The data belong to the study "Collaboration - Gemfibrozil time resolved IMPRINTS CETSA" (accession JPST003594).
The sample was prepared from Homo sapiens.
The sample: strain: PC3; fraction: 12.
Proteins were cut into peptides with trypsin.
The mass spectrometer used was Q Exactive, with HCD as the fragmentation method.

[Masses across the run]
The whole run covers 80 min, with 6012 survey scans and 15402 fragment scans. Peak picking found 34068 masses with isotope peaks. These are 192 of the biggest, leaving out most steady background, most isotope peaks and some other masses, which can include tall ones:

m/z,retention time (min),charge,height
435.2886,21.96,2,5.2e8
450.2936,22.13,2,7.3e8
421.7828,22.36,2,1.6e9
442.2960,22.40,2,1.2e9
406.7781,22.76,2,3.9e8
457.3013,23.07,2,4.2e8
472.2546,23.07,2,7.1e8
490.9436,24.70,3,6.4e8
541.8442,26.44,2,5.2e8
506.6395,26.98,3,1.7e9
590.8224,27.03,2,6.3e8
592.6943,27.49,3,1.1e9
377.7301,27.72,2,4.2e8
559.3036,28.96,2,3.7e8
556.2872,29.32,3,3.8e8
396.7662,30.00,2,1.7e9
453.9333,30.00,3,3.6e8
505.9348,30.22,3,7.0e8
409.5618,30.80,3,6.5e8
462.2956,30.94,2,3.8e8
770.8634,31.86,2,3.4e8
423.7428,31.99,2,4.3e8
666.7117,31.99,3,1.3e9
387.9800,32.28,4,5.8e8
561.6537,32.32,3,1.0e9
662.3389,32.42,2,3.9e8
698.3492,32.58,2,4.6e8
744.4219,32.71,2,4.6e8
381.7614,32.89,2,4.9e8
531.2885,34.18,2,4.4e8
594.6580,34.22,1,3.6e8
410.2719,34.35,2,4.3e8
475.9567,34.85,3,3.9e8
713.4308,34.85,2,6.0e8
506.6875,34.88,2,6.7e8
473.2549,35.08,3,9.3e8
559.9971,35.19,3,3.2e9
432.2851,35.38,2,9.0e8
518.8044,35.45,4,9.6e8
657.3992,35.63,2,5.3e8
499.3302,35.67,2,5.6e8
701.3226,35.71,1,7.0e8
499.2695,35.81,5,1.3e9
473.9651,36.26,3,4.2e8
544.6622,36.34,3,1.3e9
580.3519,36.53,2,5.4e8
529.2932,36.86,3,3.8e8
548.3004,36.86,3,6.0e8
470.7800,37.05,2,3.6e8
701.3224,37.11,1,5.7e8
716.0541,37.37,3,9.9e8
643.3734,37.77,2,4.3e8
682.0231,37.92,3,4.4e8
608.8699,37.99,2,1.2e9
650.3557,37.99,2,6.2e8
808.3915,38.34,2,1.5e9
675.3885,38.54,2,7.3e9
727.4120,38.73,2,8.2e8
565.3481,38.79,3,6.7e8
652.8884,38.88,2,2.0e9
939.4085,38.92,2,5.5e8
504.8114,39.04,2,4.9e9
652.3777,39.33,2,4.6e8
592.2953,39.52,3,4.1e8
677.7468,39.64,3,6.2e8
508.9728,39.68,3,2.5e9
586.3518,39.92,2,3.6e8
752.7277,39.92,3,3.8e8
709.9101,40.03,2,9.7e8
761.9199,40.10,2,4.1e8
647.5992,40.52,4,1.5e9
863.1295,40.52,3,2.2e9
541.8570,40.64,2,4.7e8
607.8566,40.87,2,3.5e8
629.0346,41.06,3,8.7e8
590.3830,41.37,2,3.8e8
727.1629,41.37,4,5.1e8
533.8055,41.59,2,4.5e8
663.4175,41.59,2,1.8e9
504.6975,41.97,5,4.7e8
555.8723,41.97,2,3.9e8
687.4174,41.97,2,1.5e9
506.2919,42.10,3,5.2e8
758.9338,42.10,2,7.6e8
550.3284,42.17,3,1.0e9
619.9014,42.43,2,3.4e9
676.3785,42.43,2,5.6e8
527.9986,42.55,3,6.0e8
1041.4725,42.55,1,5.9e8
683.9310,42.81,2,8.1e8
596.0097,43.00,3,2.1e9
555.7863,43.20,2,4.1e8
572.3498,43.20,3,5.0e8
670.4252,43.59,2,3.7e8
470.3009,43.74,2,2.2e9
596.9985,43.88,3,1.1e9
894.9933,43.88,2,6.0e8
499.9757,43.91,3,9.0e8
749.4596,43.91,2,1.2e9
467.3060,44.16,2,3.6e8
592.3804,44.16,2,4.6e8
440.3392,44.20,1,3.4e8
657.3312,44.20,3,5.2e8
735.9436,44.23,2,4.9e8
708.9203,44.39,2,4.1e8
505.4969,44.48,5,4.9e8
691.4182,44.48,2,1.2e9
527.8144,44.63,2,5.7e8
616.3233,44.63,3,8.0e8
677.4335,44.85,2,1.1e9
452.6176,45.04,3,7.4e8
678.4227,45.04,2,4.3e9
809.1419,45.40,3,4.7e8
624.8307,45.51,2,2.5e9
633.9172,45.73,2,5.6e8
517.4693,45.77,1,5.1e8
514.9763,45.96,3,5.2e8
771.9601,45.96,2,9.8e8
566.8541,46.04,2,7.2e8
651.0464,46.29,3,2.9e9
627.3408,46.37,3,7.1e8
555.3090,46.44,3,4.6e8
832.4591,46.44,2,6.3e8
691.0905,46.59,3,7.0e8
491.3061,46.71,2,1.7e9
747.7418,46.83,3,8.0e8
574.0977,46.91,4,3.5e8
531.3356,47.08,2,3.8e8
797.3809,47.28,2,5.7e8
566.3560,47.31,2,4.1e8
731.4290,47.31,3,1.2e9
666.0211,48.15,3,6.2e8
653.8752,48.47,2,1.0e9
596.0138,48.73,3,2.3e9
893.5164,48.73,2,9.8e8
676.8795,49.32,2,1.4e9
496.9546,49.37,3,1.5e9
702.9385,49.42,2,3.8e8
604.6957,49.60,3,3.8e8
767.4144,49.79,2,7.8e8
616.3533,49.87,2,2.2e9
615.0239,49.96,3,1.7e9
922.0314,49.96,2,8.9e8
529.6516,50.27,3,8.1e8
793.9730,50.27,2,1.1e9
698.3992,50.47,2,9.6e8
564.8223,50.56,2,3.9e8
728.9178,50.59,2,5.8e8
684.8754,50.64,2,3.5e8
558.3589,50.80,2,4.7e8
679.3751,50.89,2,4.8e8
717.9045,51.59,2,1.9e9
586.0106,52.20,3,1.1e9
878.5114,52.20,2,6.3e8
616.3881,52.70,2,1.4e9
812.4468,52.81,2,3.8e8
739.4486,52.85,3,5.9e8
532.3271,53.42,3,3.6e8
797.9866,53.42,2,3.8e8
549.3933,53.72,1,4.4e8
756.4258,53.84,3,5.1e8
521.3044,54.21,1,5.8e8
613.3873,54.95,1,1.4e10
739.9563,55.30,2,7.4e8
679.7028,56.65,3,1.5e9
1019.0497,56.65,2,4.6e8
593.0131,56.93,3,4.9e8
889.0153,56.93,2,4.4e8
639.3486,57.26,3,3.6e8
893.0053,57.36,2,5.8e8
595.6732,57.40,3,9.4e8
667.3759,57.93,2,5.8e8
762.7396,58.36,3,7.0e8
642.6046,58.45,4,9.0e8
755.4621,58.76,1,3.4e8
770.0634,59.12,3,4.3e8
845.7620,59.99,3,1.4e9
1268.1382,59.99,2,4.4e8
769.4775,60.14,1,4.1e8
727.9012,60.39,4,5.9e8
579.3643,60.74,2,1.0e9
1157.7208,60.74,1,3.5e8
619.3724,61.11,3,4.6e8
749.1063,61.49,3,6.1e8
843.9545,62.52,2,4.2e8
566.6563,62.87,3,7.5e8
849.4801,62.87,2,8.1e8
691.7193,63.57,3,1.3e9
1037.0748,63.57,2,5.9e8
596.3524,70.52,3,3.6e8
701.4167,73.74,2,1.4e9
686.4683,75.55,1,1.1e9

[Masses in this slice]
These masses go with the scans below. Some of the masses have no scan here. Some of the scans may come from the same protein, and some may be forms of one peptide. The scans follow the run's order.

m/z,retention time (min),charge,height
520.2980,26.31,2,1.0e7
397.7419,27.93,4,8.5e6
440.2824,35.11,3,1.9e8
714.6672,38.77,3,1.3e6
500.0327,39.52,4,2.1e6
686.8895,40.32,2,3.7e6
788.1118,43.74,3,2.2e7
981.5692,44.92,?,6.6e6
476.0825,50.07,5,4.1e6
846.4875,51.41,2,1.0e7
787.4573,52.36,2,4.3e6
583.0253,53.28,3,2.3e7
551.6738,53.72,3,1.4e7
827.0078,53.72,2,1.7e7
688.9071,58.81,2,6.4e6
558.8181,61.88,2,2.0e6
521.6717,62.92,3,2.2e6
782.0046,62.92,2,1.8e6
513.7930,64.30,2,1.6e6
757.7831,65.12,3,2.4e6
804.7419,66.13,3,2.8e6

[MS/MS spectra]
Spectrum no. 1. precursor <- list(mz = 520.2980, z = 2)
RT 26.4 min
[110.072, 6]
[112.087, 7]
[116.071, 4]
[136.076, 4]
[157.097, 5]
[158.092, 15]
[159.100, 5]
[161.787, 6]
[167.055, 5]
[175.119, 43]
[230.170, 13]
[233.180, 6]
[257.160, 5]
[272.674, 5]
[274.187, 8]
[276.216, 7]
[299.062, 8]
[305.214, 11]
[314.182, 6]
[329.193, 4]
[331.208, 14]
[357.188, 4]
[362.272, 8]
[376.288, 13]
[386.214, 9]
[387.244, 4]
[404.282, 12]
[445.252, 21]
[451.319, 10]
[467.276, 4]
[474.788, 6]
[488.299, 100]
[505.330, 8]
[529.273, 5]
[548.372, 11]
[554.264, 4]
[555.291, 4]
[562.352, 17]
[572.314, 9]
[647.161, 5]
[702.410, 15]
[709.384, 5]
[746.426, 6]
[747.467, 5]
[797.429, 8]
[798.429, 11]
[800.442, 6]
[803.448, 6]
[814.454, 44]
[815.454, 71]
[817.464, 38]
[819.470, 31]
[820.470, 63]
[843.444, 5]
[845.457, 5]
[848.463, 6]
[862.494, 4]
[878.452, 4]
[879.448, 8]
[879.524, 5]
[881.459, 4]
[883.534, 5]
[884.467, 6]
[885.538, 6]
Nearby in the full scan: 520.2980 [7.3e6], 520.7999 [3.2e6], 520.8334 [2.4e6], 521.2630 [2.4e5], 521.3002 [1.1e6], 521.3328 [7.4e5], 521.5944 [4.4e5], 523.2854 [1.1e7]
Explained peaks: y1 = 175.119, y2 = 274.187, y3 = 331.208, b1 = 404.282, b2 = 505.330, b3 = 562.352, b4 = 709.384, y1-NH3 = 158.092, y2-NH3 = 257.160, y3-NH3 = 314.182, y6-CH4SO = 572.314, b5-CH4SO = 702.410, a1 = 376.288, parent-CH4SO^2 = 488.299, R-NH3 immonium = 112.087, whole tag = 305.214
Peptide candidates:
#1 [TMTpro]-VTGM[Oxidation]GVR, probability 0.99
Source protein: Caspase-7 (CASP7, P55210)

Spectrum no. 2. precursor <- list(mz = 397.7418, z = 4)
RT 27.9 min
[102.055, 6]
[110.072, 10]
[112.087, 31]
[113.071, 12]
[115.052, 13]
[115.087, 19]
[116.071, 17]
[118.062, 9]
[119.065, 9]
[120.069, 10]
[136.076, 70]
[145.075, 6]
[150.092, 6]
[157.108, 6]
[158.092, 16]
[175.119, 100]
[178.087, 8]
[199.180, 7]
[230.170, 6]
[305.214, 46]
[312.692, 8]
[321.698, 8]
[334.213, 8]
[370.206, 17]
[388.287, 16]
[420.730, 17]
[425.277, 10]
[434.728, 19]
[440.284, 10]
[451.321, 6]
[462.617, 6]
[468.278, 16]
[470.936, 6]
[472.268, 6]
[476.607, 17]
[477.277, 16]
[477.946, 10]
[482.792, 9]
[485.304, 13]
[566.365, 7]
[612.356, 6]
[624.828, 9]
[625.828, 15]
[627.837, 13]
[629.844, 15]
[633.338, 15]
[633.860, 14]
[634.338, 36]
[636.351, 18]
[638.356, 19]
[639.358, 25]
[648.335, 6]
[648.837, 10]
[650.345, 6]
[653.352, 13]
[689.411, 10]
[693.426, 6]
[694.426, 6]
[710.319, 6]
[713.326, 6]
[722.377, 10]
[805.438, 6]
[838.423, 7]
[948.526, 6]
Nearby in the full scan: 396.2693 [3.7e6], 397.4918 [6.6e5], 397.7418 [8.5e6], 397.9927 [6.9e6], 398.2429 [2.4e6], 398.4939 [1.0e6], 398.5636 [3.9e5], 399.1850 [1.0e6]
Explained peaks: y1 = 175.119, y4^2 = 425.277, y5^2 = 482.792, b1 = 468.278, b2^2 = 312.692, b3^2 = 370.206, b4^2 = 434.728, y1-H2O = 157.108, y1-NH3 = 158.092, b3-NH3 = 722.377, a1 = 440.284, E immonium = 102.055, R-NH3 immonium = 112.087, Y immonium = 136.076, whole tag = 305.214
Peptide candidates:
#1 [TMTpro]-YRDELK[TMTpro]R, probability 0.99
Source protein: DNA replication licensing factor MCM5 (MCM5, P33992)

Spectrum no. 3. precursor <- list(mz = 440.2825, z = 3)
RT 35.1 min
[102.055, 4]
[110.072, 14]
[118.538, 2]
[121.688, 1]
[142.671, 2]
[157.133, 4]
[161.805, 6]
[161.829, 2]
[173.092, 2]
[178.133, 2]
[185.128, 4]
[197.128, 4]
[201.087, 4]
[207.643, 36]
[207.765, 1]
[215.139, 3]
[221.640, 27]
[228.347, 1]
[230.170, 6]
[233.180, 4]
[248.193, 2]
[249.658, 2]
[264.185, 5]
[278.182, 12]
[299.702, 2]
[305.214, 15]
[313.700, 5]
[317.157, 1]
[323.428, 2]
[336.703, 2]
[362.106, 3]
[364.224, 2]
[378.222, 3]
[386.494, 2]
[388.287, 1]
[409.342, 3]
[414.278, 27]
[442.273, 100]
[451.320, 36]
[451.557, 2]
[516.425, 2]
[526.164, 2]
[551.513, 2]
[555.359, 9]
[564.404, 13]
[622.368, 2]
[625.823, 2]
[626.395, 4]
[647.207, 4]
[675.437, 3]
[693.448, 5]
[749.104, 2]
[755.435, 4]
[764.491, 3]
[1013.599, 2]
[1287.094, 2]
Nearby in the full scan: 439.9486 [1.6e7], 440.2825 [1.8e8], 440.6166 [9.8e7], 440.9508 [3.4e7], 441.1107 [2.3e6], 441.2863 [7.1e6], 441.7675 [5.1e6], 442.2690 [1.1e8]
Explained peaks: y1 = 451.320, y2 = 564.404, y3 = 693.448, y4 = 764.491, b2 = 215.139, b4 = 442.273, b4^2 = 221.640, b5 = 555.359, b5^2 = 278.182, b6 = 626.395, b6^2 = 313.700, b7 = 755.435, b7^2 = 378.222, y3-H2O = 675.437, b2-H2O = 197.128, a4 = 414.278, internal LA-CO = 157.133, internal TA = 173.092, internal LA = 185.128, internal AE = 201.087, E immonium = 102.055, whole tag = 305.214
Peptide candidates:
#1 LTARLAELK[TMTpro], probability 0.70
#2 something unlisted, probability 0.30

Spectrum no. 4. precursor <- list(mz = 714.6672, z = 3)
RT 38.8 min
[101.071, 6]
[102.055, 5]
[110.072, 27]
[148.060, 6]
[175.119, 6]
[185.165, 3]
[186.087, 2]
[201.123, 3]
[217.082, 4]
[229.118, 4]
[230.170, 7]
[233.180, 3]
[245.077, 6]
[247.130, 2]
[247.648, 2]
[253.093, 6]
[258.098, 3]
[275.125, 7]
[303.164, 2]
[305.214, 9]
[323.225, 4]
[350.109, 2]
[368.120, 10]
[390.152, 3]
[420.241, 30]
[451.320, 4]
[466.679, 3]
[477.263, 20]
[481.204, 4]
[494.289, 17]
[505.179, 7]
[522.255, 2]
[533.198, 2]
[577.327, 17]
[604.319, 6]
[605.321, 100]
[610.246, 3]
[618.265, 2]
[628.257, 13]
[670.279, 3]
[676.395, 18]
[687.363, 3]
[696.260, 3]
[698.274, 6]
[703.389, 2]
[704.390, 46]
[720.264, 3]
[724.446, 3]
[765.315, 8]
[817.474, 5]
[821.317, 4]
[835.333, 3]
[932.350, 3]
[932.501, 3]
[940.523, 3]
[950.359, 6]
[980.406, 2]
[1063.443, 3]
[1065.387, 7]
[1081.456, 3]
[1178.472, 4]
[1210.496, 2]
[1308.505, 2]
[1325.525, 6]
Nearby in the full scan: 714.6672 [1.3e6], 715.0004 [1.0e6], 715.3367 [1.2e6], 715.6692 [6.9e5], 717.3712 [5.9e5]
Explained peaks: y1 = 148.060, y5 = 628.257, y6 = 765.315, y8 = 980.406, y9 = 1081.456, y10 = 1210.496, y11 = 1325.525, b1 = 420.241, b2 = 477.263, b3 = 605.321, b4 = 704.390, b5 = 817.474, b6 = 932.501, y5-H2O = 610.246, y9-H2O = 1063.443, y11-NH3 = 1308.505, b4-NH3 = 687.363, a3 = 577.327, a4 = 676.395, internal GQ = 186.087, internal IN[Deamidated]-CO = 201.123, internal N[Deamidated]E-CO = 217.082, internal IN[Deamidated] = 229.118, internal N[Deamidated]E = 245.077, internal HH-CO = 247.130, internal HD = 253.093, internal HH = 275.125, internal HDD = 368.120, internal HHD = 390.152, internal HDDL = 481.204, internal HHDD = 505.179, Q immonium = 101.071, E immonium = 102.055, H immonium = 110.072, whole tag = 305.214
Peptide candidates:
#1 [TMTpro]-DGQVIN[Deamidated]ETSQHHDDLE, probability 0.99
Source protein: Vimentin (VIM, P08670)

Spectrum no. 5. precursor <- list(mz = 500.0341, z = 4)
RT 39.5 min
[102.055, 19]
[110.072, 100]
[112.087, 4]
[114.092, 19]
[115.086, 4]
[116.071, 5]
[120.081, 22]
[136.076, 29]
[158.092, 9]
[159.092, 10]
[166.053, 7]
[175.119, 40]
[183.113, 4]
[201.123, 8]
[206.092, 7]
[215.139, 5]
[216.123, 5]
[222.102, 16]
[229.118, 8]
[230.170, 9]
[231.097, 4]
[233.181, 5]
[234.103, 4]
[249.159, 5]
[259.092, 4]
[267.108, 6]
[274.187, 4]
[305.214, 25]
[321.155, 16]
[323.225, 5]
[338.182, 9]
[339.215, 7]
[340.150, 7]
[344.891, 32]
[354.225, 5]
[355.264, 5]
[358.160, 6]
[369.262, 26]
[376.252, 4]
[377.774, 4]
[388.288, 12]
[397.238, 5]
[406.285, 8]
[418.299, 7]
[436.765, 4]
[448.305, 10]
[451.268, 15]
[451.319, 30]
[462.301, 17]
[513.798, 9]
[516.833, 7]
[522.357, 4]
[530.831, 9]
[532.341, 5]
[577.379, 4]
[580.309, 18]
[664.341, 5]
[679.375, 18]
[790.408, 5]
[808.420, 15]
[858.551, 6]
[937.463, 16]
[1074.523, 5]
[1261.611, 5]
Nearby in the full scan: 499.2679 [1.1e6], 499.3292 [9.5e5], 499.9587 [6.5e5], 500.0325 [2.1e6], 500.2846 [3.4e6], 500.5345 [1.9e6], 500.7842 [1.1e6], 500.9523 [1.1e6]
Explained peaks: y1 = 175.119, y2 = 338.182, y3 = 451.268, y4 = 580.309, y5 = 679.375, y6 = 808.420, y7 = 937.463, y8 = 1074.523, b1^2 = 369.262, b2^2 = 462.301, b3^2 = 530.831, b3^3 = 354.225, b4^3 = 397.238, y1-NH3 = 158.092, y2-NH3 = 321.155, y6-H2O = 790.408, internal EV-CO = 201.123, internal EV = 229.118, internal EE-CO = 231.097, internal EE = 259.092, internal HE = 267.108, internal EEV-H2O = 340.150, internal EEV = 358.160, E immonium = 102.055, H immonium = 110.072, R-NH3 immonium = 112.087, Y immonium = 136.076, W immonium = 159.092, whole tag = 305.214
Peptide candidates:
#1 [TMTpro]-K[TMTpro]WHEEVEIYR, probability 0.99
Source protein: Apolipoprotein A-I (APOA1, P15497, Bos taurus), a common contaminant

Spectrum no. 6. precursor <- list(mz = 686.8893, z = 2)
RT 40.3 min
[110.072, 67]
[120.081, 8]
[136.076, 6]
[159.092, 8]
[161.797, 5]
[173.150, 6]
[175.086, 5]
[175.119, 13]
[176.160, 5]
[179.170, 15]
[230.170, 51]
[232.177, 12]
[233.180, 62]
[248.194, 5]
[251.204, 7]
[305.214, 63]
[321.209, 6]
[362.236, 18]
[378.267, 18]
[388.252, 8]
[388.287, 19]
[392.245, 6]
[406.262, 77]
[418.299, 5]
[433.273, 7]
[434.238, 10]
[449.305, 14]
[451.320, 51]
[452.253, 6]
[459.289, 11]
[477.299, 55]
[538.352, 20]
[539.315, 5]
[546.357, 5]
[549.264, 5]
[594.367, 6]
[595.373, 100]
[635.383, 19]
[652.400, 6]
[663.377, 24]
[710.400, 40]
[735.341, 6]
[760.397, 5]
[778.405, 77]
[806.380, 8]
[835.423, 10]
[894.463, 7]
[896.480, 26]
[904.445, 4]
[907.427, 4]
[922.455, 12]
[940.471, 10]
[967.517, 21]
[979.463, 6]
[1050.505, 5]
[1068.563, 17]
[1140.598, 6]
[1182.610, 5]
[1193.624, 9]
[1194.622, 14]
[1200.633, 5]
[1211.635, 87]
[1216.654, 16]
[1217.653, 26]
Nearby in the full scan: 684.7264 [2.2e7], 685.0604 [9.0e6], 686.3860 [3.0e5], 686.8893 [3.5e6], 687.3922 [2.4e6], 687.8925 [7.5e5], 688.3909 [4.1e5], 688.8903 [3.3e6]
Explained peaks: y1 = 451.320, y2 = 538.352, y3 = 595.373, y4 = 710.400, y5 = 896.480, y6 = 967.517, b1 = 406.262, b2 = 477.299, b3 = 663.377, b4 = 778.405, b5 = 835.423, b6 = 922.455, b2-H2O = 459.289, b4-H2O = 760.397, b6-H2O = 904.445, a1 = 378.267, a2 = 449.305, a3 = 635.383, a6 = 894.463, W immonium = 159.092, whole tag = 305.214
Peptide candidates:
#1 [TMTpro]-TAWDGSK[TMTpro], probability 0.99
Source protein: Adenylyl cyclase-associated protein 2 (CAP2, P40123)

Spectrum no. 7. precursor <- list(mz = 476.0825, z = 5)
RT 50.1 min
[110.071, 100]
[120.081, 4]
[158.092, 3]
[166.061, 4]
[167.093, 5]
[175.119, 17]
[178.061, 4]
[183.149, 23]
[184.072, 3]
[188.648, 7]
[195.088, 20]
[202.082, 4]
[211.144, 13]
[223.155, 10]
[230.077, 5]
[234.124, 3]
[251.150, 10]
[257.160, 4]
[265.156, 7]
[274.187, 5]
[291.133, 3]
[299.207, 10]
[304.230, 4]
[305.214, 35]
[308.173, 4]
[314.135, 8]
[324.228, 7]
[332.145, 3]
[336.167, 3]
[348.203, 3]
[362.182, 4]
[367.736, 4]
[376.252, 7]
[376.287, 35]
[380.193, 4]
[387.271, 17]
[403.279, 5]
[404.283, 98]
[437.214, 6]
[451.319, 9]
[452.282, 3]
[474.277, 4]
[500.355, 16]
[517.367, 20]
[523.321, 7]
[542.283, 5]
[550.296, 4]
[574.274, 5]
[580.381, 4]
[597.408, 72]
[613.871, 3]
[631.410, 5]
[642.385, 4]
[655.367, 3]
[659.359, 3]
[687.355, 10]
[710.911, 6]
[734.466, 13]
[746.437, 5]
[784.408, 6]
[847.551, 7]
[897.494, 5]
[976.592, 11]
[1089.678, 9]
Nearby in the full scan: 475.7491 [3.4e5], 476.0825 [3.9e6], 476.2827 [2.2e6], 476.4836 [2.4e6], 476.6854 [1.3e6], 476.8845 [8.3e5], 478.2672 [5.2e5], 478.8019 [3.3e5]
Explained peaks: y1 = 175.119, y2 = 274.187, y3 = 387.271, y4 = 500.355, y5 = 597.408, y5^2 = 299.207, y6 = 734.466, y6^2 = 367.736, y7 = 847.551, y8 = 976.592, y9 = 1089.678, y10^2 = 613.871, y11^2 = 642.385, y12^2 = 710.911, y12^3 = 474.277, b1 = 404.283, b2 = 517.367, b3 = 631.410, b4 = 746.437, y1-NH3 = 158.092, y2-NH3 = 257.160, y5-NH3 = 580.381, a1 = 376.287, internal HG-CO = 167.093, internal PI-CO = 183.149, internal HG = 195.088, internal ND-CO = 202.082, internal PI = 211.144, internal IH-CO = 223.155, internal ND = 230.077, internal IH = 251.150, internal IHG = 308.173, internal PLL = 324.228, internal HGH = 332.145, internal PIH = 348.203, internal HIE-H2O = 362.182, internal HIE = 380.193, internal GHIE = 437.214, internal PIHGH = 542.283, internal PIHGHI = 655.367, H immonium = 110.071, whole tag = 305.214
Peptide candidates:
#1 [TMTpro]-VINDPIHGHIELHPLLVR, probability 0.99
Source protein: Deoxynucleoside triphosphate triphosphohydrolase SAMHD1 (SAMHD1, Q9Y3Z3)

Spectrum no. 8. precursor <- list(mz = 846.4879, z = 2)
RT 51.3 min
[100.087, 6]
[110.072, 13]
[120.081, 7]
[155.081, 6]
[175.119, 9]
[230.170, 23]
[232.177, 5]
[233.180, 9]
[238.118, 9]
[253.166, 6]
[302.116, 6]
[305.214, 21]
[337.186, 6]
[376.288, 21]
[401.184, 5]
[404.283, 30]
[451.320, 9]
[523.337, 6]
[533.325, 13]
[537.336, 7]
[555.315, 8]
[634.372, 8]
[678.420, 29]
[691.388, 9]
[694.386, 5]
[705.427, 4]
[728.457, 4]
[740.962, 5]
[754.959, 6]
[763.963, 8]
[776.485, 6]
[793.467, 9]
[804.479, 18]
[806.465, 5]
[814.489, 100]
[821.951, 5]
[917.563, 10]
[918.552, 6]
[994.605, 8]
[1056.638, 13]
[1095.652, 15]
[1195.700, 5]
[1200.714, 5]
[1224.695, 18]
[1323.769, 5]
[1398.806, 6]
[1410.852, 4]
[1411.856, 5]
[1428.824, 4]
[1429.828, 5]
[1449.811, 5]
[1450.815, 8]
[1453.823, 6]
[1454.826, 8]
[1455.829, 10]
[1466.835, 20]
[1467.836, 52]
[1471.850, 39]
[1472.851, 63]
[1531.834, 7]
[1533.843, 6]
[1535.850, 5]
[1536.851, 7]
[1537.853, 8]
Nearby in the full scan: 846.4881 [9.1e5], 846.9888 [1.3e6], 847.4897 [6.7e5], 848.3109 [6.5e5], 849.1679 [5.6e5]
Explained peaks: none made
Peptide candidates: unidentified

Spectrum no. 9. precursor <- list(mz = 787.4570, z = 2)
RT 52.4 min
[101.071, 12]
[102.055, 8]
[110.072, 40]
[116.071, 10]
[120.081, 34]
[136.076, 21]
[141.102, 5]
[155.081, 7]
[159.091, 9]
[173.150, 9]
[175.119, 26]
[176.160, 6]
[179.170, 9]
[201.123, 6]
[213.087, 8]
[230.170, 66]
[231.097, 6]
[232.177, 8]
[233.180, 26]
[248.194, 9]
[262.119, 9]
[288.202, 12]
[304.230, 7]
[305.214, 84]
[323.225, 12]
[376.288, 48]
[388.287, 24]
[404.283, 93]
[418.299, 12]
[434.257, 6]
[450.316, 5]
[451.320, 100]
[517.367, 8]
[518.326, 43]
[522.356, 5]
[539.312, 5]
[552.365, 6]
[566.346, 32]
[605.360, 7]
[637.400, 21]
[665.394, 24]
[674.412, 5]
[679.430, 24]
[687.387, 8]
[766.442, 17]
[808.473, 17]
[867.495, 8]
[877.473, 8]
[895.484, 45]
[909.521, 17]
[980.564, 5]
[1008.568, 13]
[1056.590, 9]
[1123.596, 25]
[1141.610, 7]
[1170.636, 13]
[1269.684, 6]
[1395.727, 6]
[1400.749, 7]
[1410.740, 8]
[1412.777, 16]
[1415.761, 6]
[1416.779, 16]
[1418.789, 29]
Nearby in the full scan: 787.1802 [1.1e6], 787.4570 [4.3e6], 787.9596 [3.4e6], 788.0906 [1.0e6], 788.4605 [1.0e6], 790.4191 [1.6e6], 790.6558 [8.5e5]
Explained peaks: y1 = 451.320, y2 = 566.346, y3 = 679.430, y4 = 808.473, y5 = 909.521, y6 = 1056.590, y7 = 1170.636, b1 = 404.283, b2 = 518.326, b3 = 665.394, b4 = 766.442, b5 = 895.484, b6 = 1008.568, b7 = 1123.596, b5-H2O = 877.473, a1 = 376.288, a3 = 637.400, a5 = 867.495, internal TE-H2O = 213.087, internal TE = 231.097, internal NF = 262.119, E immonium = 102.055, F immonium = 120.081, whole tag = 305.214
Peptide candidates:
#1 [TMTpro]-VNFTEIDK[TMTpro], probability 0.99
Source protein: ATPase family gene 2 protein homolog A (AFG2A, Q8NB90)

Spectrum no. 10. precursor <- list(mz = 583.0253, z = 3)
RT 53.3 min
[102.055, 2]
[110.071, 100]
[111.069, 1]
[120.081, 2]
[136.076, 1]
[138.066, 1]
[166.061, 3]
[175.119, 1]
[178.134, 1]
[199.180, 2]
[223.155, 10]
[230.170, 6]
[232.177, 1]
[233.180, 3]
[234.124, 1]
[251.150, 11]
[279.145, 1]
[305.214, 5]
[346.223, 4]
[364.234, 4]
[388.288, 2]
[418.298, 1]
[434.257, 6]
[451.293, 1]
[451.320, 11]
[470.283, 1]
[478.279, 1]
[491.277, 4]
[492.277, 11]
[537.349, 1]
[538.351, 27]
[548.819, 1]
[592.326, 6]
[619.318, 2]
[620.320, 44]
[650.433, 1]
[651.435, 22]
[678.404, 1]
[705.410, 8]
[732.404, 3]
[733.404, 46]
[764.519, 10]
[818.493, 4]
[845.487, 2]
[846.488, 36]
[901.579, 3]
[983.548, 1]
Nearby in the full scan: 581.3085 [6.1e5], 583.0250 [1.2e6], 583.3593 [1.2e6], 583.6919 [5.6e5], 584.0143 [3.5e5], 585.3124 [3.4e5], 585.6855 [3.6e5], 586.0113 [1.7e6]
Explained peaks: y1 = 451.320, y2 = 538.351, y3 = 651.435, y4 = 764.519, y5 = 901.579, y5^2 = 451.293, b1 = 434.257, b2 = 491.277, b3 = 620.320, b4 = 733.404, b5 = 846.488, b6 = 983.548, b6^2 = 492.277, b7^2 = 548.819, a3 = 592.326, a4 = 705.410, a5 = 818.493, internal IH-CO = 223.155, internal IH = 251.150, internal IIH = 364.234, E immonium = 102.055, H immonium = 110.071, whole tag = 305.214
Peptide candidates:
#1 [TMTpro]-EGEIIHLISK[TMTpro], probability 0.99
Source protein: CD2-associated protein (CD2AP, Q9Y5K6)

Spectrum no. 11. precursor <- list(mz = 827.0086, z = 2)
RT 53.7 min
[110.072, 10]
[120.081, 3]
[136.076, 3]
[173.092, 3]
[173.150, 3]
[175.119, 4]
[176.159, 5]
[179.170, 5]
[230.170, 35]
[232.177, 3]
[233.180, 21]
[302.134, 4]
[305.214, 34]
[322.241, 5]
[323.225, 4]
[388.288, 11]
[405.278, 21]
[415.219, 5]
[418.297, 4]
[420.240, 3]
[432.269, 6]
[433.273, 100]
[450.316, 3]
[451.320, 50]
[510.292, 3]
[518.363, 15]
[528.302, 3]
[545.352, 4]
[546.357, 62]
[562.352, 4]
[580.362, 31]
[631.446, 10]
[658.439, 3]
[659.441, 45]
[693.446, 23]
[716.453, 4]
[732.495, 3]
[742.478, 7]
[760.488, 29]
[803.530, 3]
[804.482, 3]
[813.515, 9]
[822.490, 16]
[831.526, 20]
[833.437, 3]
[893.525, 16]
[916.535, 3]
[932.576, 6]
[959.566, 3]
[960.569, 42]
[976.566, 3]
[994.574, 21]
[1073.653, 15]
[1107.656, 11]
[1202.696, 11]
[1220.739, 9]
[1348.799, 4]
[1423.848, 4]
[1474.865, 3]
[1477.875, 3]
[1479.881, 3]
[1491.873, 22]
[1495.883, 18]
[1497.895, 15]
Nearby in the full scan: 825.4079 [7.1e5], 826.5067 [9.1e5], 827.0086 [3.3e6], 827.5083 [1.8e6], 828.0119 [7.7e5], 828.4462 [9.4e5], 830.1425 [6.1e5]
Explained peaks: y1 = 451.320, y2 = 580.362, y3 = 693.446, y4 = 822.490, y5 = 893.525, y6 = 994.574, y7 = 1107.656, y8 = 1220.739, b1 = 433.273, b2 = 546.357, b3 = 659.441, b4 = 760.488, b5 = 831.526, b6 = 960.569, b7 = 1073.653, b8 = 1202.696, y2-H2O = 562.352, y4-H2O = 804.482, y6-H2O = 976.566, b4-H2O = 742.478, b5-H2O = 813.515, a1 = 405.278, a2 = 518.363, a3 = 631.446, a4 = 732.495, a5 = 803.530, a6 = 932.576, internal TA = 173.092, internal TAE = 302.134, internal LTAE = 415.219, whole tag = 305.214
Peptide candidates:
#1 [TMTpro]-QLLTAEIEK[TMTpro], probability 0.99
Source protein: KH domain-containing, RNA-binding, signal transduction-associated protein 1 (KHDRBS1, Q07666)

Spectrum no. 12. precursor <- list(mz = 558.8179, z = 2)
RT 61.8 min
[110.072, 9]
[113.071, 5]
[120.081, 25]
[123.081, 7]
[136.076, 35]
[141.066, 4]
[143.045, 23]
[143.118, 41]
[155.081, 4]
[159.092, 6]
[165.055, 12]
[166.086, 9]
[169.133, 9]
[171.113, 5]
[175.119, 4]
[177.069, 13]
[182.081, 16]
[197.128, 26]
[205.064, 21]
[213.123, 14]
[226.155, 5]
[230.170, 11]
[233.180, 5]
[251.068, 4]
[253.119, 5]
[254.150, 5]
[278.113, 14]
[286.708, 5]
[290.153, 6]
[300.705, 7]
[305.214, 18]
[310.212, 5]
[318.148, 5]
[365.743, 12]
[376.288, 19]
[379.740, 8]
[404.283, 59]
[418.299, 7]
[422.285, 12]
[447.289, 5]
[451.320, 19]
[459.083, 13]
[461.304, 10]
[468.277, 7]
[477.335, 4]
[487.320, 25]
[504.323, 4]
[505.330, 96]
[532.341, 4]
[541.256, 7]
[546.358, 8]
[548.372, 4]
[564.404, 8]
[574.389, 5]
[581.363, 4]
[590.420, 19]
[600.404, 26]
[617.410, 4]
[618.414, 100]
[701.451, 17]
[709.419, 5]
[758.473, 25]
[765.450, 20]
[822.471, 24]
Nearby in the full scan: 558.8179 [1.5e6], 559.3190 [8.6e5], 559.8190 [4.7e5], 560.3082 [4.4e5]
Explained peaks: y1 = 182.081, b1 = 404.283, b2 = 505.330, b3 = 618.414, b4 = 765.450, b5 = 822.471, b2-H2O = 487.320, b3-H2O = 600.404, b4-CH4SO = 701.451, b5-CH4SO = 758.473, a1 = 376.288, a2 = 477.335, a3 = 590.420, internal GI-CO = 143.118, internal GI = 171.113, internal M[Oxidation]G-CO = 177.069, internal M[Oxidation]G = 205.064, internal IM[Oxidation]G = 318.148, Y immonium = 136.076, whole tag = 305.214
Peptide candidates:
#1 [TMTpro]-VTIM[Oxidation]GIY, probability 0.99
Source protein: DNA replication licensing factor MCM5 (MCM5, P33992)

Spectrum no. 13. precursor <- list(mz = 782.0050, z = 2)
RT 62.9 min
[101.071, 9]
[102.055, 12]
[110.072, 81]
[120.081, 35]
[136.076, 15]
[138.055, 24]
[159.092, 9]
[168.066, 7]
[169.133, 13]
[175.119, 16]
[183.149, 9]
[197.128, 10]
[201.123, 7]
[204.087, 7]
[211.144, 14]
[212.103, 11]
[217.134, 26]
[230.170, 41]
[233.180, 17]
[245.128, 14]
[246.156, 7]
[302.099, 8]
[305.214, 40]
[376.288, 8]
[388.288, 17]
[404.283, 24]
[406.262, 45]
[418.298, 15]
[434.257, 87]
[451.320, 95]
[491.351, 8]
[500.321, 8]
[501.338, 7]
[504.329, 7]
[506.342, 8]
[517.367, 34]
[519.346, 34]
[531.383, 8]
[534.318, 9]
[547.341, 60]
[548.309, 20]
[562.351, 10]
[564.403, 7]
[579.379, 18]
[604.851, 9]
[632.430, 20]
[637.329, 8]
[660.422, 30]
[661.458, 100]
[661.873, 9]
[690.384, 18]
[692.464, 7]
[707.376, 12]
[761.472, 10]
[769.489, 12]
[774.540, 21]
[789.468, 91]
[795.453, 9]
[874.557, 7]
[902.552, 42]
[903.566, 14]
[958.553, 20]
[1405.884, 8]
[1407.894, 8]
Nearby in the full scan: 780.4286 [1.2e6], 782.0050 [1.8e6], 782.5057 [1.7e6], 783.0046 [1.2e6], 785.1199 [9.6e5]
Explained peaks: y1 = 451.320, y2 = 564.403, y3 = 661.458, y4 = 774.540, b1 = 434.257, b2 = 547.341, b3 = 660.422, b4 = 789.468, b5 = 902.552, y6-NH3^2 = 500.321, a1 = 406.262, a2 = 519.346, a3 = 632.430, a4 = 761.472, a5 = 874.557, internal LP-CO = 183.149, internal LP = 211.144, E immonium = 102.055, whole tag = 305.214
Peptide candidates:
#1 [TMTpro]-EIIELPLK[TMTpro], probability 0.99
Source protein: ATPase family gene 2 protein homolog A (AFG2A, Q8NB90)

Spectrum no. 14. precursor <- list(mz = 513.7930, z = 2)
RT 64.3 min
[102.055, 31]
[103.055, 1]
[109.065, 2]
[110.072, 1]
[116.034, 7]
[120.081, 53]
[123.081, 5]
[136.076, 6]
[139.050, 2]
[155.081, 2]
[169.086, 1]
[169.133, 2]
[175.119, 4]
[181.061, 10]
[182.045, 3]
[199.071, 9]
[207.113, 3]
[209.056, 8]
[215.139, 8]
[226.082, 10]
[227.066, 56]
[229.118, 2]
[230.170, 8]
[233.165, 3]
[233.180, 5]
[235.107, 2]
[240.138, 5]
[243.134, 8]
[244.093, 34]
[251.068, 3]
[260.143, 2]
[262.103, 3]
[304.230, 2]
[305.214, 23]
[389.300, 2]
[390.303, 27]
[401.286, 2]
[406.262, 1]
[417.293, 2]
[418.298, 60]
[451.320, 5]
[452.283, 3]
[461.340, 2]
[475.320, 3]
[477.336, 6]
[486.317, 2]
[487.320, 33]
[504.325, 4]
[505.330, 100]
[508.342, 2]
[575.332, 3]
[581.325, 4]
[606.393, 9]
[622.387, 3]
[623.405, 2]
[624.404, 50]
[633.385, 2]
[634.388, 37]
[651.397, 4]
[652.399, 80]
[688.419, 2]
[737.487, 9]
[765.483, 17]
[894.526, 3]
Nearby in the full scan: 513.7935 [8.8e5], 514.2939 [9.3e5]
Explained peaks: none made
Peptide candidates: no confident match

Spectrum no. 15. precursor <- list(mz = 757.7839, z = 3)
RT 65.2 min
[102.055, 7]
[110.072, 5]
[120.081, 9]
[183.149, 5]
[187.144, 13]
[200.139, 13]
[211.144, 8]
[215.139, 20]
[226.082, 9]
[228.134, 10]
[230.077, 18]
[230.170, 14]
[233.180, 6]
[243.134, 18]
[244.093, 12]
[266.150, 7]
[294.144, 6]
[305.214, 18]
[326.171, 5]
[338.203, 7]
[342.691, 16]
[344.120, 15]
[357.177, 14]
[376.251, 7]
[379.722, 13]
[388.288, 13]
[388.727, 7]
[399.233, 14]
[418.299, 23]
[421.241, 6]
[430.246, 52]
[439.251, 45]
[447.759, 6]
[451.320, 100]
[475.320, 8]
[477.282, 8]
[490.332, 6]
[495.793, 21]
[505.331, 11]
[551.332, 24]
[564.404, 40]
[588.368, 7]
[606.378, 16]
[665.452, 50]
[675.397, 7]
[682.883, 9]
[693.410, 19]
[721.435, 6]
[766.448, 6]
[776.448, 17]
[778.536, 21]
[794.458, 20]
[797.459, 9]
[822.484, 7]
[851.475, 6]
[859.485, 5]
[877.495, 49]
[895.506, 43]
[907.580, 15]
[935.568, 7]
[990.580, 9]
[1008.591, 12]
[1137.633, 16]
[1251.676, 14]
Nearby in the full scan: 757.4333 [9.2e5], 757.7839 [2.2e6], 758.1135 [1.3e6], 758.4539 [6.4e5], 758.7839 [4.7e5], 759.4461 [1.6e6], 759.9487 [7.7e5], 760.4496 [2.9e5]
Explained peaks: y1 = 451.320, y2 = 564.404, y3 = 665.452, y4 = 778.536, y5 = 907.580, b1 = 418.299, b2 = 505.331, b3 = 606.378, b4 = 693.410, b5 = 794.458, b6 = 895.506, b7 = 1008.591, b8 = 1137.633, b9 = 1251.676, b3-H2O = 588.368, b4-H2O = 675.397, b5-H2O = 776.448, b6-H2O = 877.495, b7-H2O = 990.580, internal TI-CO = 187.144, internal NI-CO = 200.139, internal TI = 215.139, internal EN-H2O = 226.082, internal NI = 228.134, internal IE = 243.134, internal EN = 244.093, internal IEN = 357.177, E immonium = 102.055, whole tag = 305.214
Peptide candidates:
#1 [TMTpro]-LSTSTTIENIEITIK[TMTpro], probability 0.99
Source protein: Gamma-adducin (ADD3, Q9UEY8)

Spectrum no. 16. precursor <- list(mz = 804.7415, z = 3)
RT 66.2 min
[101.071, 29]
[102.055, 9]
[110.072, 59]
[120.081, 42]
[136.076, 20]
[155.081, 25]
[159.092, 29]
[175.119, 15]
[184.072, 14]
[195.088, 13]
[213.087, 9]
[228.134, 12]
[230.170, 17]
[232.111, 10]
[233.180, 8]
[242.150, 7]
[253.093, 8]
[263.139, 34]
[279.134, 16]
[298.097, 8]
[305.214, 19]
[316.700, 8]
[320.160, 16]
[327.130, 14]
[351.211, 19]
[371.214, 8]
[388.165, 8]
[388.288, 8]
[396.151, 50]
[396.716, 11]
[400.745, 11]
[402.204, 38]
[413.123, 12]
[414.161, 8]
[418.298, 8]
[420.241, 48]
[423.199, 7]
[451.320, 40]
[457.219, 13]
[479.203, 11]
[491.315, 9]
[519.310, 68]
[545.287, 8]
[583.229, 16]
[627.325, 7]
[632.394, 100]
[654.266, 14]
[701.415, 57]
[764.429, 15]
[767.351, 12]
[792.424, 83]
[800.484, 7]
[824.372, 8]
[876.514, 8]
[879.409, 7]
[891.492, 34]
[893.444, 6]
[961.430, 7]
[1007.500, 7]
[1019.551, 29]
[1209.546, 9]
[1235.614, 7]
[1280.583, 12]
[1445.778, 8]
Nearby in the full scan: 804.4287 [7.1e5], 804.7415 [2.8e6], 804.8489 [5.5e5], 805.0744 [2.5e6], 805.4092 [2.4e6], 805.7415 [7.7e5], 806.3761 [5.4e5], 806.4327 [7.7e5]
Explained peaks: y2 = 263.139, y3 = 320.160, y4 = 457.219, y6 = 627.325, y8 = 879.409, y11 = 1209.546, y12 = 1280.583, b1 = 420.241, b2 = 519.310, b3 = 632.394, b4 = 792.424, b5 = 891.492, b6 = 1019.551, b13^2 = 893.444, a2 = 491.315, a4 = 764.429, internal GP = 155.081, internal GH = 195.088, internal VQ = 228.134, internal QI = 242.150, internal HD = 253.093, internal C[Carbamidomethyl]H = 298.097, internal C[Carbamidomethyl]VQ = 388.165, internal C[Carbamidomethyl]HD = 413.123, internal HDLG = 423.199, Q immonium = 101.071, H immonium = 110.072, F immonium = 120.081, whole tag = 305.214
Peptide candidates:
#1 [TMTpro]-DVLC[Carbamidomethyl]VQIAGLC[Carbamidomethyl]HDLGHGPF, probability 0.99
Source protein: Deoxynucleoside triphosphate triphosphohydrolase SAMHD1 (SAMHD1, Q9Y3Z3)

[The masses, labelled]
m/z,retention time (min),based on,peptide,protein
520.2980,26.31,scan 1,[TMTpro]-VTGM[Oxidation]GVR,CASP7
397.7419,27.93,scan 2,[TMTpro]-YRDELK[TMTpro]R,MCM5
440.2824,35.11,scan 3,LTARLAELK[TMTpro] (uncertain),-
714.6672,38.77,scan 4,[TMTpro]-DGQVIN[Deamidated]ETSQHHDDLE,VIM
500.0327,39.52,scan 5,[TMTpro]-K[TMTpro]WHEEVEIYR,"APOA1 of Bos taurus, a contaminant"
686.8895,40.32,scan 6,[TMTpro]-TAWDGSK[TMTpro],CAP2
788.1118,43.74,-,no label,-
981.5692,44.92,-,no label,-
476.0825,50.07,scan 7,[TMTpro]-VINDPIHGHIELHPLLVR,SAMHD1
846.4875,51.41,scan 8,no label,-
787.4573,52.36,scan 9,[TMTpro]-VNFTEIDK[TMTpro],AFG2A
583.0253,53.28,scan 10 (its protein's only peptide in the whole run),[TMTpro]-EGEIIHLISK[TMTpro],CD2AP (rests on one peptide)
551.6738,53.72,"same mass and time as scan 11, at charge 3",[TMTpro]-QLLTAEIEK[TMTpro],KHDRBS1
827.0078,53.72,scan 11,[TMTpro]-QLLTAEIEK[TMTpro],KHDRBS1
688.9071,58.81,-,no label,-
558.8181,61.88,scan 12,[TMTpro]-VTIM[Oxidation]GIY,MCM5
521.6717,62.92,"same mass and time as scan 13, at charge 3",[TMTpro]-EIIELPLK[TMTpro],AFG2A
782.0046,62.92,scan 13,[TMTpro]-EIIELPLK[TMTpro],AFG2A
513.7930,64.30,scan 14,no label,-
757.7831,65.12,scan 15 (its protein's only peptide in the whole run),[TMTpro]-LSTSTTIENIEITIK[TMTpro],ADD3 (rests on one peptide)
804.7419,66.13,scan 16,[TMTpro]-DVLC[Carbamidomethyl]VQIAGLC[Carbamidomethyl]HDLGHGPF,SAMHD1

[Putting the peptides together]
- Scans 2 and 12: 2 peptides of DNA replication licensing factor MCM5 (MCM5, P33992). These scans cover residues 55-61 and 263-269 of its 734 residues.
- Scans 7 and 16: 2 peptides of Deoxynucleoside triphosphate triphosphohydrolase SAMHD1 (SAMHD1, Q9Y3Z3). These scans cover residues 117-134 and 195-213 of its 626 residues.
- Scans 9 and 13: 2 peptides of ATPase family gene 2 protein homolog A (AFG2A, Q8NB90). These scans cover residues 332-339 and 367-374 of its 893 residues.